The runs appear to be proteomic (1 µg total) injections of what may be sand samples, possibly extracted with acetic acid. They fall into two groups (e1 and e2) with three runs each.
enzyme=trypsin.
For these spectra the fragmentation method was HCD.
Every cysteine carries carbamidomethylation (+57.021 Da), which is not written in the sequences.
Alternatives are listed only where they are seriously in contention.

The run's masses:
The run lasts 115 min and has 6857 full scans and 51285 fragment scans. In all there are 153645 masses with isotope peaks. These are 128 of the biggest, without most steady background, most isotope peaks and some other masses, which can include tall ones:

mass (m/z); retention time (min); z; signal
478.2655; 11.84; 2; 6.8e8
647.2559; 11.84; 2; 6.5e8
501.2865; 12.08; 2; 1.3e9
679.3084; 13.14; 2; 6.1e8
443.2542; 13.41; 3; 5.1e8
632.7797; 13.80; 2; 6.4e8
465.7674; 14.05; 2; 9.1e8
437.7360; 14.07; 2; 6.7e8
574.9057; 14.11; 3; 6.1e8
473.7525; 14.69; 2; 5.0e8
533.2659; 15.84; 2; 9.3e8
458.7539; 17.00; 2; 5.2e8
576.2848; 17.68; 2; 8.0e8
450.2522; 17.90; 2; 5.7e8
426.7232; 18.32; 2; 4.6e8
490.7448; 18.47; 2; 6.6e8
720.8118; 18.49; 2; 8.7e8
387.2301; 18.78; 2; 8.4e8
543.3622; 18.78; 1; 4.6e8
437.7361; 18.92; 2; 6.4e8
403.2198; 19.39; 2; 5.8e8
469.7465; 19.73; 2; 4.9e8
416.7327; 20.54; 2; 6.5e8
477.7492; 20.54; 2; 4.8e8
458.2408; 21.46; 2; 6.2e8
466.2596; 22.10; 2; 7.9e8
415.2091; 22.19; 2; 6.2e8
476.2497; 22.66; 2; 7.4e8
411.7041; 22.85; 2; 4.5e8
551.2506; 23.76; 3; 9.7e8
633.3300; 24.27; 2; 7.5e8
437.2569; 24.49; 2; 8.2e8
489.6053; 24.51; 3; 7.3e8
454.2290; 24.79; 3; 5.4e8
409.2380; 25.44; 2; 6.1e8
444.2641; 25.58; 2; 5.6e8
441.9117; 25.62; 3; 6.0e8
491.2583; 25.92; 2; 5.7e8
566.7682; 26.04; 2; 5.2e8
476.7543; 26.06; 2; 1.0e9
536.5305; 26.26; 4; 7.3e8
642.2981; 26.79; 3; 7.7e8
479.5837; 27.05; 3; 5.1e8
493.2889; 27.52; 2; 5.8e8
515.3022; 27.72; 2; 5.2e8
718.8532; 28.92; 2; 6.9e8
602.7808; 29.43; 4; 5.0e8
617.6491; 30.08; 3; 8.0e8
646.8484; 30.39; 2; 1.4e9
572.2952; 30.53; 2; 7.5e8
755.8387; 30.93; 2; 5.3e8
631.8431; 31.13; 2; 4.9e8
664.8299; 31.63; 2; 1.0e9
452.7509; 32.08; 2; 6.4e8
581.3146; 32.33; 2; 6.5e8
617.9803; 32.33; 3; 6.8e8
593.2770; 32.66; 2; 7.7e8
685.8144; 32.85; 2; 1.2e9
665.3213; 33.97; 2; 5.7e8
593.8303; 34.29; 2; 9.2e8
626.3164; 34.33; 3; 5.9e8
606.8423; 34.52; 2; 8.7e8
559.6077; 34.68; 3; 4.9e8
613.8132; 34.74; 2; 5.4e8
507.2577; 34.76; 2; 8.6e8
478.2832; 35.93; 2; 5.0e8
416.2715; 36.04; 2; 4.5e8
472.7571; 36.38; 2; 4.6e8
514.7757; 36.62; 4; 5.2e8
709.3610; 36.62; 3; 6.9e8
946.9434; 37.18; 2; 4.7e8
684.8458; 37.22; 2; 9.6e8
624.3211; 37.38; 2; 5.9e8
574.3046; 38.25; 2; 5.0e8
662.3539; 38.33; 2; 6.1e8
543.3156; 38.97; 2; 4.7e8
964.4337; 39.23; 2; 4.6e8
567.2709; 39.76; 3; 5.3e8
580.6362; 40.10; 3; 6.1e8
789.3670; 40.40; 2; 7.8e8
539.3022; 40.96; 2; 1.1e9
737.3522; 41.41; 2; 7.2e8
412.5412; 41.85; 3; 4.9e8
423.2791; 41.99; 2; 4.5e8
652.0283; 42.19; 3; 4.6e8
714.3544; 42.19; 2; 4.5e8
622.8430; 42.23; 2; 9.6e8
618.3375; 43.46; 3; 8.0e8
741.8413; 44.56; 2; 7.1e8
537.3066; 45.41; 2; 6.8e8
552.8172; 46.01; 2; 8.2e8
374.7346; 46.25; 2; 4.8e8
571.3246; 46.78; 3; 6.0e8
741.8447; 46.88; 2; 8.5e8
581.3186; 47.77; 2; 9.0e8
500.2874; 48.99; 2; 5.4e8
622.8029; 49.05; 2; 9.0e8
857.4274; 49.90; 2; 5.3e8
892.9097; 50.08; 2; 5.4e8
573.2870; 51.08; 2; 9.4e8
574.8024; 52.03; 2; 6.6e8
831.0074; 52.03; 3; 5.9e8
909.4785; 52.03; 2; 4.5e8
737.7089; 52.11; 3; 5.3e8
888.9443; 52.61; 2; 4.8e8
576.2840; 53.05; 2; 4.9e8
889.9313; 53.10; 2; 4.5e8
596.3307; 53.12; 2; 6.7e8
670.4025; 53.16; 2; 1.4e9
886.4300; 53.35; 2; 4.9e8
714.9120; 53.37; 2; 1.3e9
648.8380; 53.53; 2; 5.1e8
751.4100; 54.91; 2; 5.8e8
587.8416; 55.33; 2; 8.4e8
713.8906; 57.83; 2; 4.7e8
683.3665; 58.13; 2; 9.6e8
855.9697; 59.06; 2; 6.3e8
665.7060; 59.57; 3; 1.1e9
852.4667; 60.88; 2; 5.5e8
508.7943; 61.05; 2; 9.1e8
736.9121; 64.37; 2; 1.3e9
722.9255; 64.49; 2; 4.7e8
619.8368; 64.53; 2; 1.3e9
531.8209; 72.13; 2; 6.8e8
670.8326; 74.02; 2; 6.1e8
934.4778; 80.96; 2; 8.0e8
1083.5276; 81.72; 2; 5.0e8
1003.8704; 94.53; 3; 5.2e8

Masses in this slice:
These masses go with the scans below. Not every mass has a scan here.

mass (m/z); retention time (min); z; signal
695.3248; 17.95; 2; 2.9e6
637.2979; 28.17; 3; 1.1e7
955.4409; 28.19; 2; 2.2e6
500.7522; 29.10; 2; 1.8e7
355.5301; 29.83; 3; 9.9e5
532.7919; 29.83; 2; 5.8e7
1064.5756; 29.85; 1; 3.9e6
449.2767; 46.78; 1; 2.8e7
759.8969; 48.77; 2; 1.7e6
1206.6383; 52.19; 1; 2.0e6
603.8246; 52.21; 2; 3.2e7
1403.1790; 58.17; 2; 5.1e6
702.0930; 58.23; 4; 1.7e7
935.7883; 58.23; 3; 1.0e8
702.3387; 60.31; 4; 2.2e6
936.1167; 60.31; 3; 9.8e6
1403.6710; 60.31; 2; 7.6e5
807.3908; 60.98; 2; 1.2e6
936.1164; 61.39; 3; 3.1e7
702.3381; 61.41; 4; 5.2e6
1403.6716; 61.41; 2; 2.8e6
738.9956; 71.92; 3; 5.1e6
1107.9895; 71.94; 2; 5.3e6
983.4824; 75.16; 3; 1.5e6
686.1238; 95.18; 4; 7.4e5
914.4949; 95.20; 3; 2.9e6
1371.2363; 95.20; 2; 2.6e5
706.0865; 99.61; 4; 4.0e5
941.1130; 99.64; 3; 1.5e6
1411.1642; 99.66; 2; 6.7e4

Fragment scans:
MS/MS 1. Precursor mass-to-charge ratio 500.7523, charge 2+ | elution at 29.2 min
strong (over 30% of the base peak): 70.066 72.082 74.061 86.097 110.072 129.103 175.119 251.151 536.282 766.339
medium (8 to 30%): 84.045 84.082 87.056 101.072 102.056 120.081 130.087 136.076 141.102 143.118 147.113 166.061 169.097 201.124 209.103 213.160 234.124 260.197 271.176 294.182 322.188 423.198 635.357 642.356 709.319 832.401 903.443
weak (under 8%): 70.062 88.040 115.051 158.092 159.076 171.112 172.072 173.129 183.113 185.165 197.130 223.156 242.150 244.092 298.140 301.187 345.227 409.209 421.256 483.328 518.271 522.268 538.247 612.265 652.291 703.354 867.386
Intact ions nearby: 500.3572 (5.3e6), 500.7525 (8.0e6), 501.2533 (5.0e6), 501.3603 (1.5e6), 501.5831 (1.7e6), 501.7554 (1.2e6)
Fragment annotation:
ion	m/z
y1	147.113
y2	260.197
y6	703.354
y7	832.401
y8	903.443
b2	169.097
b3	298.140
b6	612.265
y1-H2O	129.103
y1-NH3	130.087
a2	141.102
imm. P	70.066
imm. E-H2O	84.045
imm. K-NH3	84.082
imm. L/I	86.097
imm. D	88.040
imm. Q	101.072
imm. E	102.056
Putative IDs:
* PAEAQDELK	80%

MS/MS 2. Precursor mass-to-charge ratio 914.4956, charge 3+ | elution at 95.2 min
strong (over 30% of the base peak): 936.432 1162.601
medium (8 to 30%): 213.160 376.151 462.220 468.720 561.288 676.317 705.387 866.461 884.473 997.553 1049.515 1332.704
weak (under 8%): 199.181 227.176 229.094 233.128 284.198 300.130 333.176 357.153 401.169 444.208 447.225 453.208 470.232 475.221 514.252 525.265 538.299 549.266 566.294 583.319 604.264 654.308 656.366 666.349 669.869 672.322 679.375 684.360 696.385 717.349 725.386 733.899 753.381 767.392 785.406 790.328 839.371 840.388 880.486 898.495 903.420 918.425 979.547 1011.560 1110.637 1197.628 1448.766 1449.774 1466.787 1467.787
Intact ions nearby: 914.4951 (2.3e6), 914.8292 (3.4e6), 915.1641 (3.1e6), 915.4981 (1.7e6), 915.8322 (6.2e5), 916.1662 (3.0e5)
Fragment annotation:
ion	m/z
y3	333.176
y4	462.220
y5	561.288
y6	676.317
y7	839.371
y8	936.432
y8(2+)	468.720
y9	1049.515
y9(2+)	525.265
y10	1162.601
y12	1332.704
b2	213.160
b5	514.252
b7	684.360
b8	785.406
b9	884.473
b10	997.553
b11	1110.637
b15	1466.787
y4-H2O	444.208
y8-H2O	918.425
b7-H2O	666.349
b8-H2O	767.392
b9-H2O	866.461
b10-H2O	979.547
b15-H2O	1448.766
b15-NH3	1449.774
a7	656.366
internal LL-CO	199.181
internal LL	227.176
internal NN	229.094
internal GIL	284.198
internal NNA	300.130
internal NNAG	357.153
internal PYD	376.151
internal VGED	401.169
internal PYDV	475.221
internal PYDVE	604.264
b15 isotope	1467.787
Putative IDs:
* LVGEDGLTVLLNNAGILLPYDVEGEK	99%

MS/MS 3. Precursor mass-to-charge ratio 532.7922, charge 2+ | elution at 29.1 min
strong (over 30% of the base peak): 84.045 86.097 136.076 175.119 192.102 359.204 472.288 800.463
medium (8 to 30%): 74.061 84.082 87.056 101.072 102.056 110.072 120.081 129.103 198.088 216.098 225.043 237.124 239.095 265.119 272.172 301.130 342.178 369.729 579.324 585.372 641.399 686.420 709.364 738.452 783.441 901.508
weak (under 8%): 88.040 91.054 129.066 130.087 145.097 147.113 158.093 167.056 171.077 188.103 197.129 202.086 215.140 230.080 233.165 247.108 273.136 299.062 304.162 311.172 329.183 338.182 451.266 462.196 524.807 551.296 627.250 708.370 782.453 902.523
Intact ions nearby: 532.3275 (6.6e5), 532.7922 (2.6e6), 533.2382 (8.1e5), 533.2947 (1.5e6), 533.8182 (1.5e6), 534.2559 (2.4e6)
Fragment annotation:
ion	m/z
y1	175.119
y3	359.204
y4	472.288
y5	585.372
y6	686.420
y7	800.463
y8	901.508
b2	265.119
y1-NH3	158.093
y3-NH3	342.178
y7-H2O	782.453
y7-NH3	783.441
b2-H2O	247.108
b4-H2O	462.196
a2	237.124
internal TN-CO	188.103
internal TL-H2O	197.129
internal TN-H2O	198.088
internal TL	215.140
internal TN	216.098
internal NTL-H2O	311.172
internal NTL	329.183
imm. T	74.061
imm. L/I	86.097
imm. N	87.056
imm. Y	136.076
Putative IDs:
* YTNTLLPSR	99%

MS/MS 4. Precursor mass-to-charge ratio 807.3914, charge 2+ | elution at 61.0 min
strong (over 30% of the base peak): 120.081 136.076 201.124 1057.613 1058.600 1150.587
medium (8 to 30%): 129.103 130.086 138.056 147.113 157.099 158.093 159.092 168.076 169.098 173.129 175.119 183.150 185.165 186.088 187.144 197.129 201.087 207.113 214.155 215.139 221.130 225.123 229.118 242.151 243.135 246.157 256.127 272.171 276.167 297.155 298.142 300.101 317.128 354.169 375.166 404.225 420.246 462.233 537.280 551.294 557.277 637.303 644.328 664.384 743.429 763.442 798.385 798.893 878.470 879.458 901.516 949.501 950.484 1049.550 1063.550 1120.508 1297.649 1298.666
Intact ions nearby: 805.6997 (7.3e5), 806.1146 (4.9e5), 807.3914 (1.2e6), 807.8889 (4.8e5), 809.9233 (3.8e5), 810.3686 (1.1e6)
Fragment annotation:
ion	m/z
y1	175.119
y2	276.167
y3	404.225
y4	551.294
y5	664.384
y6	763.442
y7	878.470
y8	949.501
y9	1063.550
y10	1150.587
y11	1297.649
b2	186.088
b3	317.128
b2-H2O	168.076
b3-NH3	300.101
a2	158.093
p-H2O(2+)	798.385
p-NH3(2+)	798.893
imm. F	120.081
Putative IDs:
* QGMFSNADVLFQTR	99%

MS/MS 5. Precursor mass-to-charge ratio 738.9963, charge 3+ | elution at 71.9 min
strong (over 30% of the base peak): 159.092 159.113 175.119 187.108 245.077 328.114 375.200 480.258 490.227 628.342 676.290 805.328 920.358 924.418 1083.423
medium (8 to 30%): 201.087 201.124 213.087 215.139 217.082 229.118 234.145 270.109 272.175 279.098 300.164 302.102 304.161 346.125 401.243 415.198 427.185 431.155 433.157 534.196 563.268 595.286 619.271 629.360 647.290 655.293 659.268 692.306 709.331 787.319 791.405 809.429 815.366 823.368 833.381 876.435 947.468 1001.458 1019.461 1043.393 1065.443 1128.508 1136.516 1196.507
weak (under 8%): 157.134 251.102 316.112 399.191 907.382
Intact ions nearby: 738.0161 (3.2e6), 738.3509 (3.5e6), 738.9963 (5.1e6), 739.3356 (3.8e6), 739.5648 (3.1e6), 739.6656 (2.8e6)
Fragment annotation:
ion	m/z
y1	175.119
y2	304.161
y3	375.200
y4	490.227
y5	619.271
y6	676.290
y7	805.328
y8	920.358
y9	1083.423
y10	1196.507
b2	187.108
b4	401.243
b8	833.381
b9	1019.461
y6-NH3	659.268
y7-H2O	787.319
b9-H2O	1001.458
a2	159.113
internal AE	201.087
internal LT	215.139
internal ED-CO	217.082
internal ED	245.077
internal YD-CO	251.102
internal YD	279.098
internal EGE	316.112
internal TED-H2O	328.114
internal TED	346.125
internal DWL	415.198
internal EDW	431.155
internal STED	433.157
imm. W	159.092
Putative IDs:
* SVLTSTEDWLYDEGEDAER	99%
Apparently also in the isolation window: EELQHALDEAEAALEAEESK (3+, m/z 738.02): y2 234.145, y5 563.268, y6 692.306, y8 876.435, y9 947.468, b10 1136.516

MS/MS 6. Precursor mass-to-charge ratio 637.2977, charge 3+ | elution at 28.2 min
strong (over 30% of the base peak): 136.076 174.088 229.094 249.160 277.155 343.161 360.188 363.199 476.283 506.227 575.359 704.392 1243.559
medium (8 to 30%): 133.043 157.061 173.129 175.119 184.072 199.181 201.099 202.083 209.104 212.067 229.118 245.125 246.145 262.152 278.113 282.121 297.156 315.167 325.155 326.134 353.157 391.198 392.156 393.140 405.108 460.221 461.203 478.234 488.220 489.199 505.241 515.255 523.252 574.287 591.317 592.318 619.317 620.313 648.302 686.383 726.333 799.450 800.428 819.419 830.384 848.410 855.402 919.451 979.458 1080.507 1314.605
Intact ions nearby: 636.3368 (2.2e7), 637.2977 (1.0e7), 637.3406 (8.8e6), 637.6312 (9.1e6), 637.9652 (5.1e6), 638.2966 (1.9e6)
Fragment annotation:
ion	m/z
y1	175.119
y2	262.152
y3	363.199
y4	476.283
y5	575.359
y6	704.392
y7	819.419
y8	979.458
y9	1080.507
y10	1243.559
y11	1314.605
y12(2+)	726.333
b2	202.083
b3	315.167
b8	830.384
y2-NH3	245.125
y6-H2O	686.383
b2-H2O	184.072
b3-H2O	297.156
b7-H2O(2+)	325.155
a2	174.088
internal HA	209.104
internal EV	229.118
internal GSH	282.121
internal GSHA	353.157
internal CDE	405.108
imm. C(cam)	133.043
imm. Y	136.076
Putative IDs:
* NSIGSHAYTCDEVITSR	99%

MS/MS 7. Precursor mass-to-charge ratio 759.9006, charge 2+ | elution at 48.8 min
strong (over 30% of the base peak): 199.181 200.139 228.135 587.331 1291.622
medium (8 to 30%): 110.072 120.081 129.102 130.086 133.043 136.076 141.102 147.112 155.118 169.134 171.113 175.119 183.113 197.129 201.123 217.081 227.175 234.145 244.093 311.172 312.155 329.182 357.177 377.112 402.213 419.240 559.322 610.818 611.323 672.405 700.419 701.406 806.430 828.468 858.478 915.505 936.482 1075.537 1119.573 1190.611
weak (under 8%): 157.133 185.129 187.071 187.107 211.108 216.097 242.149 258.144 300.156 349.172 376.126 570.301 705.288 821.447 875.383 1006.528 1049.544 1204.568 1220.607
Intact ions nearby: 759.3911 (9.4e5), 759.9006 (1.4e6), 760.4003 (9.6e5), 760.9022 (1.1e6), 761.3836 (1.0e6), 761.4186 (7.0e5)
Fragment annotation:
ion	m/z
y1	147.112
y5	559.322
y6	672.405
y8	858.478
y10	1119.573
y11	1190.611
b2	228.135
b3	329.182
y1-H2O	129.102
y1-NH3	130.086
b2-NH3	211.108
b3-H2O	311.172
b3-NH3	312.155
a2	200.139
internal GEI	300.156
internal GEIG	357.177
imm. F	120.081
Putative IDs:
* NITANFGEIGQNIK	99%

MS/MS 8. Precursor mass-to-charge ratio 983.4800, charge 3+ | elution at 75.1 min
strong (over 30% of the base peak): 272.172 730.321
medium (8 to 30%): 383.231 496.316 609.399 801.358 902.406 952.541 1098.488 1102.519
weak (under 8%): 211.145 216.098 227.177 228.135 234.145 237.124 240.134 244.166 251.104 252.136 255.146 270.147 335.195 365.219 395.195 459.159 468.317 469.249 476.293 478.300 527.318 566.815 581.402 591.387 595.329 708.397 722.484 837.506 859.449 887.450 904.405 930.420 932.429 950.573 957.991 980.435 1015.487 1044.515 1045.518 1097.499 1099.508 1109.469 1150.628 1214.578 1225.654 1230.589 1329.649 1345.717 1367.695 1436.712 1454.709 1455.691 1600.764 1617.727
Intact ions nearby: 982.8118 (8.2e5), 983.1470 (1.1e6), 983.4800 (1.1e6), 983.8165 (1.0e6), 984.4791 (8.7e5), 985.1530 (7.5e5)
Fragment annotation:
ion	m/z
y2	272.172
y6	730.321
y7	801.358
y8	902.406
y9	1015.487
y10	1102.519
y11	1230.589
y12	1329.649
b2	211.145
b4	383.231
b5	496.316
b6	609.399
b7	722.484
b8	837.506
b9	952.541
b11	1150.628
b13	1367.695
b14	1454.709
y2-NH3	255.146
b4-H2O	365.219
b5-H2O	478.300
b6-H2O	591.387
b14-H2O	1436.712
a5	468.317
a6	581.402
internal QS	216.098
internal II	227.177
internal VQ	228.135
internal SY	251.104
internal PAT-H2O	252.136
internal PAT	270.147
internal PMDD	459.159
Putative IDs:
* LPATIILDDPTGCSYVQSLTAPMDDPR picked at isotope +2	99%

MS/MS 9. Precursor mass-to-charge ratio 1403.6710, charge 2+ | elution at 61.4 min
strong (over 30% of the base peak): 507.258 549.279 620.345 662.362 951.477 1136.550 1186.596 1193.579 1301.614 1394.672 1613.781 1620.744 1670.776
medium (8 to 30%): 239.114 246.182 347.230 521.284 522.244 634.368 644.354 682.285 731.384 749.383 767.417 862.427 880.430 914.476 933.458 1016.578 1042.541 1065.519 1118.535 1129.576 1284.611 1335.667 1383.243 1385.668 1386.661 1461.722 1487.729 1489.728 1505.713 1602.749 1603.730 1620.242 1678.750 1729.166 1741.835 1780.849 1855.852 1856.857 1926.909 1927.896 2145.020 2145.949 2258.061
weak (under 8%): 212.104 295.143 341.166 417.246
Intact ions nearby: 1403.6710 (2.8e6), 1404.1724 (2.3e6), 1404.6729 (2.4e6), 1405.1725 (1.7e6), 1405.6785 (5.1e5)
Fragment annotation:
ion	m/z
y2	246.182
y3	347.230
y4	507.258
y5	620.345
y6	767.417
y7	914.476
y8	1042.541
y9	1129.576
y10	1186.596
y11	1301.614
y14	1613.781
y15	1670.776
y16	1741.835
y17	1855.852
y18	1926.909
y21	2258.061
y25(2+)	1284.611
b2	239.114
b6	549.279
b7	662.362
b8	749.383
b9	880.430
b10	951.477
b11	1065.519
b12	1136.550
b13	1193.579
b16	1505.713
b17	1620.744
y12-NH3	1385.668
b7-H2O	644.354
b8-H2O	731.384
b9-H2O	862.427
b10-H2O	933.458
b12-H2O	1118.535
b15-H2O	1386.661
b16-H2O	1487.729
b17-H2O	1602.749
b17-NH3	1603.730
a6	521.284
a7	634.368
p-H2O(2+)	1394.672
internal PN	212.104
internal FF	295.143
y17 isotope	1856.857
Putative IDs:
* HTGPGVLSMANAGPNTN[Deamidated]GSQFFLCTVK	99%

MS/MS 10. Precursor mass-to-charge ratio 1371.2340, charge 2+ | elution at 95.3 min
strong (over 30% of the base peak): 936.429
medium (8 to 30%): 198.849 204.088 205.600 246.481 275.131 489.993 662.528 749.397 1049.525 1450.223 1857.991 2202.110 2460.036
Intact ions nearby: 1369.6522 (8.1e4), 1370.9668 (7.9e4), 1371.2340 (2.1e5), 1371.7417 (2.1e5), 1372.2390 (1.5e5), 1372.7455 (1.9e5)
Fragment annotation:
ion	m/z
y8	936.429
y9	1049.525
y17	1857.991
Putative IDs:
* LVGEDGLTVLLNNAGILLPYDVEGEK	60%

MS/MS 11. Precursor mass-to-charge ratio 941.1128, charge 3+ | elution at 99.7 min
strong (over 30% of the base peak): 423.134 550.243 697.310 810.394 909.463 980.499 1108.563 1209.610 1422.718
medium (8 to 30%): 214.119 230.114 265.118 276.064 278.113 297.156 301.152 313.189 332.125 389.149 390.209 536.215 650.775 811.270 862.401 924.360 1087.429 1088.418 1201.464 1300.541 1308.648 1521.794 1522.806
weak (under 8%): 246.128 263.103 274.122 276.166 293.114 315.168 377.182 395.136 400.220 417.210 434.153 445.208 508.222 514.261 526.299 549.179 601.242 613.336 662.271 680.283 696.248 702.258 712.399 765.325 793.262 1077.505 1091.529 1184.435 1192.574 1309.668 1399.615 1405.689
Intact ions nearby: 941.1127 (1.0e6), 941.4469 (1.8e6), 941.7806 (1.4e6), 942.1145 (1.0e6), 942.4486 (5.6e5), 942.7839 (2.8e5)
Fragment annotation:
ion	m/z
y2	276.166
y3	390.209
y4	550.243
y5	697.310
y6	810.394
y7	909.463
y8	980.499
y9	1108.563
y10	1209.610
y12	1422.718
y13	1521.794
b2	263.103
b3	423.134
b4	536.215
b5	696.248
b6	811.270
b7	924.360
b8	1087.429
b9	1201.464
b10	1300.541
b11	1399.615
y5-NH3	680.283
y9-NH3	1091.529
y10-NH3	1192.574
y12-NH3	1405.689
b6-H2O	793.262
b9-NH3	1184.435
a3	395.136
a4	508.222
internal NV	214.119
internal TQ	230.114
internal CL-CO	246.128
internal CL	274.122
internal DC	276.064
internal YN	278.113
internal NVT-H2O	297.156
internal TQA	301.152
internal NVV	313.189
internal NVT	315.168
internal YNV	377.182
internal DCL	389.149
internal VTQA	400.220
internal CLC	434.153
internal DCLC	549.179
y13 isotope	1522.806
Putative IDs:
* FDCLCDLYNVVNVTQAVIFCNTR	99%

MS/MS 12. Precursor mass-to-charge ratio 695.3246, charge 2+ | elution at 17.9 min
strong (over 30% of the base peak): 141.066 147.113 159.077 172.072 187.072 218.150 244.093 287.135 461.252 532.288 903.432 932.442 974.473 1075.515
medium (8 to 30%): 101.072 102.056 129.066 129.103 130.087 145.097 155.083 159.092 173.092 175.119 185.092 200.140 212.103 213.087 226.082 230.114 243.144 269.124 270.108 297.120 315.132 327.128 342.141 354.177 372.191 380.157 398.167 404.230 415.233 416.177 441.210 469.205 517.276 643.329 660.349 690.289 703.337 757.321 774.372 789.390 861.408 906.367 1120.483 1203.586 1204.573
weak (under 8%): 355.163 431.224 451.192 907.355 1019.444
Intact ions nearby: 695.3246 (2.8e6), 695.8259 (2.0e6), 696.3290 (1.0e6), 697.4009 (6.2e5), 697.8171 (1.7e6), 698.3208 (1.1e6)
Fragment annotation:
ion	m/z
y1	147.113
y2	218.150
y3	404.230
y4	461.252
y5	532.288
y6	660.349
y7	789.390
y8	903.432
y9	974.473
y10	1075.515
y12	1203.586
b2	187.072
b3	244.093
b4	315.132
b5	416.177
y1-H2O	129.103
y1-NH3	130.087
y2-H2O	200.140
b3-H2O	226.082
b4-H2O	297.120
b5-H2O	398.167
b6-H2O	469.205
a2	159.077
a4	287.135
internal GA	129.066
internal AT-CO	145.097
internal AT-H2O	155.083
internal AT	173.092
internal GAT-H2O	212.103
internal GAT	230.114
imm. Q	101.072
imm. E	102.056
imm. W	159.092
Putative IDs:
* GEGATANEQAGWAK	99%
Apparently also in the isolation window: GNVTISECDPNGK (2+, m/z 695.82): b2 172.072, b4 372.191, y4 415.233, y6 690.289, y8 906.367, y9 1019.444

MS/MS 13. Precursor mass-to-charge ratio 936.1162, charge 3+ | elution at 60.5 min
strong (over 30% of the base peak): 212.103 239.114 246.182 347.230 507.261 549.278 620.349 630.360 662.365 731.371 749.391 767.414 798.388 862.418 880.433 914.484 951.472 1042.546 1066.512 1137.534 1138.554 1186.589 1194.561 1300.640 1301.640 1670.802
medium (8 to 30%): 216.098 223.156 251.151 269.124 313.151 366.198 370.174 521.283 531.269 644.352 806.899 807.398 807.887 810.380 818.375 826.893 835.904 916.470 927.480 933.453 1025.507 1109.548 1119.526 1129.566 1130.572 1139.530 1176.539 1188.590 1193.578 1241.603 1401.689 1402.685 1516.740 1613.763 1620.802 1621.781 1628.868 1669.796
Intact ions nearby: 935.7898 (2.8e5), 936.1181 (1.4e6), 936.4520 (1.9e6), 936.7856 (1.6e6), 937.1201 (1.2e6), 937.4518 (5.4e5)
The same neutral mass as scan 9, in a different charge state. A modification may sit on another residue here, which would move the fragments between the two sites. The peaks in common include that scan's y3, y4, y5, y6, y7, y8, y9 and y10.
Fragment annotation:
ion	m/z
y2	246.182
y3	347.230
y4	507.261
y5	620.349
y6	767.414
y7	914.484
y8	1042.546
y9	1129.566
y10	1186.589
y11	1300.640
y12	1401.689
y14(2+)	806.899
y15	1669.796
b2	239.114
b6	549.278
b7	662.365
b8	749.391
b9	880.433
b10	951.472
b11	1066.512
b12	1137.534
b13	1194.561
y8-NH3	1025.507
y14-NH3(2+)	798.388
y15-NH3(2+)	826.893
b6-H2O	531.269
b7-H2O	644.352
b8-H2O(2+)	366.198
b9-H2O	862.418
b10-H2O	933.453
b12-H2O	1119.526
b13-H2O	1176.539
a6	521.283
a12	1109.548
internal PN	212.103
internal NT	216.098
internal GPN	269.124
internal PNT	313.151
internal GPNT	370.174
y14(2+) isotope	807.398
y9 isotope	1130.572
y11 isotope	1301.640
y12 isotope	1402.685
Putative IDs:
* HTGPGVLSMAN[Deamidated]AGPNTNGSQFFLCTVK	98%

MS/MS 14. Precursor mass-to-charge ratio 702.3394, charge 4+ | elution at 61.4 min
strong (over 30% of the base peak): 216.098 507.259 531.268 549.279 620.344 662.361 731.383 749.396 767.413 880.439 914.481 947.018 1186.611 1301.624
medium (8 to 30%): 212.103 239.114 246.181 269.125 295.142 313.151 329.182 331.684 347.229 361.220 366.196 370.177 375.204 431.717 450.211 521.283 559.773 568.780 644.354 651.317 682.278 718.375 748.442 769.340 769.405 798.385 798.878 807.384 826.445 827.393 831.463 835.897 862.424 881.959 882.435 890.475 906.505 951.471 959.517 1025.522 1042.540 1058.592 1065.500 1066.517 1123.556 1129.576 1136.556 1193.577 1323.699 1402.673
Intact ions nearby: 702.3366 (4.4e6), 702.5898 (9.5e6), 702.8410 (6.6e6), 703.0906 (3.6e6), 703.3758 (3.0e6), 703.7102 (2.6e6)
Same neutral mass as scan 9, in a different charge state and at about the same time. Recurring here: that scan's y3, y4, y5, y6, y7, y8, y9 and y11.
Fragment annotation:
ion	m/z
y2	246.181
y3	347.229
y4	507.259
y5	620.344
y6	767.413
y7	914.481
y8	1042.540
y9	1129.576
y11	1301.624
y11(2+)	651.317
y12	1402.673
y14(2+)	807.384
y15(2+)	835.897
b2	239.114
b5	450.211
b6	549.279
b7	662.361
b7(2+)	331.684
b8	749.396
b8(2+)	375.204
b9	880.439
b10	951.471
b12	1136.556
b12(2+)	568.780
b13	1193.577
y8-NH3	1025.522
y14-H2O(2+)	798.385
y14-NH3(2+)	798.878
y15-NH3(2+)	827.393
b6-H2O	531.268
b7-H2O	644.354
b8-H2O	731.383
b8-H2O(2+)	366.196
b9-H2O	862.424
b9-H2O(2+)	431.717
b12-H2O(2+)	559.773
a6	521.283
internal PN	212.103
internal NT	216.098
internal GPN	269.125
internal FF	295.142
internal PNT	313.151
Putative IDs:
* HTGPGVLSMANAGPNTN[Deamidated]GSQFFLCTVK	99%

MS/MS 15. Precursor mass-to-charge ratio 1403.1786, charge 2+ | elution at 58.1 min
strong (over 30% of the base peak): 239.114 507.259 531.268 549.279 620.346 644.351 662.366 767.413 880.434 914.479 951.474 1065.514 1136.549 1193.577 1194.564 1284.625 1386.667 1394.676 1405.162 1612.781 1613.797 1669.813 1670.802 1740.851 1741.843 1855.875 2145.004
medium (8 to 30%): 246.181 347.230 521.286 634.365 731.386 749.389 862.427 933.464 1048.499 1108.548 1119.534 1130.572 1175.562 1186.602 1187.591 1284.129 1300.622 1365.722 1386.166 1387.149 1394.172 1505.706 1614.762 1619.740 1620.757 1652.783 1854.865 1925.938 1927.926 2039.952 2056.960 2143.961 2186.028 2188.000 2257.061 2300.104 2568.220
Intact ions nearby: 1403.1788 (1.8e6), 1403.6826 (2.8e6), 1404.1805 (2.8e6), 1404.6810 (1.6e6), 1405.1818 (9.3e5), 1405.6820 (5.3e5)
Relative to scan 13, this peptide measures about 0.98 Da lighter. Shared peaks include scan 13's y3, y4, y5, y6, y7, y10, y11 and y15. Shifted by that mass: scan 13's b11 to 1065.514, b12 to 1136.549, b13 to 1193.577.
Fragment annotation:
ion	m/z
y2	246.181
y3	347.230
y4	507.259
y5	620.346
y6	767.413
y7	914.479
y10	1186.602
y11	1300.622
y14	1612.781
y15	1669.813
y16	1740.851
y17	1854.865
y18	1925.938
y19	2056.960
y20	2143.961
y21	2257.061
y25(2+)	1284.129
b2	239.114
b6	549.279
b7	662.366
b8	749.389
b9	880.434
b10	951.474
b11	1065.514
b12	1136.549
b13	1193.577
b16	1505.706
b17	1619.740
b22	2186.028
y15-NH3	1652.783
y19-NH3	2039.952
b6-H2O	531.268
b7-H2O	644.351
b8-H2O	731.386
b9-H2O	862.427
b10-H2O	933.464
b11-NH3	1048.499
b12-NH3	1119.534
b13-H2O	1175.562
b15-H2O	1386.667
a6	521.286
a7	634.365
p-H2O(2+)	1394.172
p-NH3(2+)	1394.676
y25(2+) isotope	1284.625
y14 isotope	1613.797
b17 isotope	1620.757
y16 isotope	1741.843
y17 isotope	1855.875
Putative IDs:
* HTGPGVLSMANAGPNTNGSQFFLCTVK	99%

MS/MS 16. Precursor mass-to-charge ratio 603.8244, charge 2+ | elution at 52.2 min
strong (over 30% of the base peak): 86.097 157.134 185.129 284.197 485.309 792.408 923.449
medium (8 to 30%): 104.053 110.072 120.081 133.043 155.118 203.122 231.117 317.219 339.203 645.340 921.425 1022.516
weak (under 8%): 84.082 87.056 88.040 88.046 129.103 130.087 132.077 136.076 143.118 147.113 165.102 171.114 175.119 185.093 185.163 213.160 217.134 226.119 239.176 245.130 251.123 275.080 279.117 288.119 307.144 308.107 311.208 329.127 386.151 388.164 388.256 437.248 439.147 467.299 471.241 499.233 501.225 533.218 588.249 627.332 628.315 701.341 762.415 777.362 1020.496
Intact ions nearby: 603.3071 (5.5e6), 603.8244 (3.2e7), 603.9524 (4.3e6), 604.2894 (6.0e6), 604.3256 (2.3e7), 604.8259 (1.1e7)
Fragment annotation:
ion	m/z
y1	147.113
y3	317.219
y4	388.256
y5	485.309
y6	645.340
y7	792.408
y8	923.449
y9	1022.516
b2	185.129
b3	284.197
y1-H2O	129.103
y1-NH3	130.087
y6-NH3	628.315
a2	157.134
internal GL-CO	143.118
internal GL	171.114
internal IV-CO	185.163
internal VM-CO	203.122
internal IV	213.160
internal PAG	226.119
internal VM	231.117
internal MF-CO	251.123
internal MF	279.117
internal FC	308.107
internal CPA	329.127
internal PAGL	339.203
internal CPAG	386.151
internal MFC	439.147
imm. K-NH3	84.082
imm. L/I	86.097
imm. M	104.053
imm. F	120.081
imm. C(cam)	133.043
Putative IDs:
* AIVMFCPAGLK	99%

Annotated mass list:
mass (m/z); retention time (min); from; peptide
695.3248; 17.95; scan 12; GEGATANEQAGWAK
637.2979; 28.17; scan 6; NSIGSHAYTCDEVITSR
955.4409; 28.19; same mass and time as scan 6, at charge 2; NSIGSHAYTCDEVITSR
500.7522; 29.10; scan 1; PAEAQDELK (uncertain)
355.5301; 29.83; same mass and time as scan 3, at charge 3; YTNTLLPSR
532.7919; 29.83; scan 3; YTNTLLPSR
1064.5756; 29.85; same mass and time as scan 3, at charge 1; YTNTLLPSR
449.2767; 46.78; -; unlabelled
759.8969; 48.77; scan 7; NITANFGEIGQNIK
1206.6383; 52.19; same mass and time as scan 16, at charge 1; AIVMFCPAGLK
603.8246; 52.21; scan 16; AIVMFCPAGLK
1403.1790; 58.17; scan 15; HTGPGVLSMANAGPNTNGSQFFLCTVK
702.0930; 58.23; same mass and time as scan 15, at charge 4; HTGPGVLSMANAGPNTNGSQFFLCTVK
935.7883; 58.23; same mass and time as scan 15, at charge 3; HTGPGVLSMANAGPNTNGSQFFLCTVK
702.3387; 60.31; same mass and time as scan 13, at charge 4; HTGPGVLSMAN[Deamidated]AGPNTNGSQFFLCTVK
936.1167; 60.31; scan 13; HTGPGVLSMAN[Deamidated]AGPNTNGSQFFLCTVK
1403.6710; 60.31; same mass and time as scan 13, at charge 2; HTGPGVLSMAN[Deamidated]AGPNTNGSQFFLCTVK
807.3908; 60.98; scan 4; QGMFSNADVLFQTR
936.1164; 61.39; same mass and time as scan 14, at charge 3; HTGPGVLSMANAGPNTN[Deamidated]GSQFFLCTVK
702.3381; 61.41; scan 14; HTGPGVLSMANAGPNTN[Deamidated]GSQFFLCTVK
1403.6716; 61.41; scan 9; HTGPGVLSMANAGPNTN[Deamidated]GSQFFLCTVK
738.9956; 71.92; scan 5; SVLTSTEDWLYDEGEDAER
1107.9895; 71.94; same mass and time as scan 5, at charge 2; SVLTSTEDWLYDEGEDAER
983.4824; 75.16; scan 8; LPATIILDDPTGCSYVQSLTAPMDDPR picked at isotope +2
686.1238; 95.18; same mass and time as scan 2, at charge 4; LVGEDGLTVLLNNAGILLPYDVEGEK
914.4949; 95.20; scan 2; LVGEDGLTVLLNNAGILLPYDVEGEK
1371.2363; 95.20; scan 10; LVGEDGLTVLLNNAGILLPYDVEGEK (uncertain)
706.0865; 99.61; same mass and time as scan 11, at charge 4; FDCLCDLYNVVNVTQAVIFCNTR
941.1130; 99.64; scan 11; FDCLCDLYNVVNVTQAVIFCNTR
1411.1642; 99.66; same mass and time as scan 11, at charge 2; FDCLCDLYNVVNVTQAVIFCNTR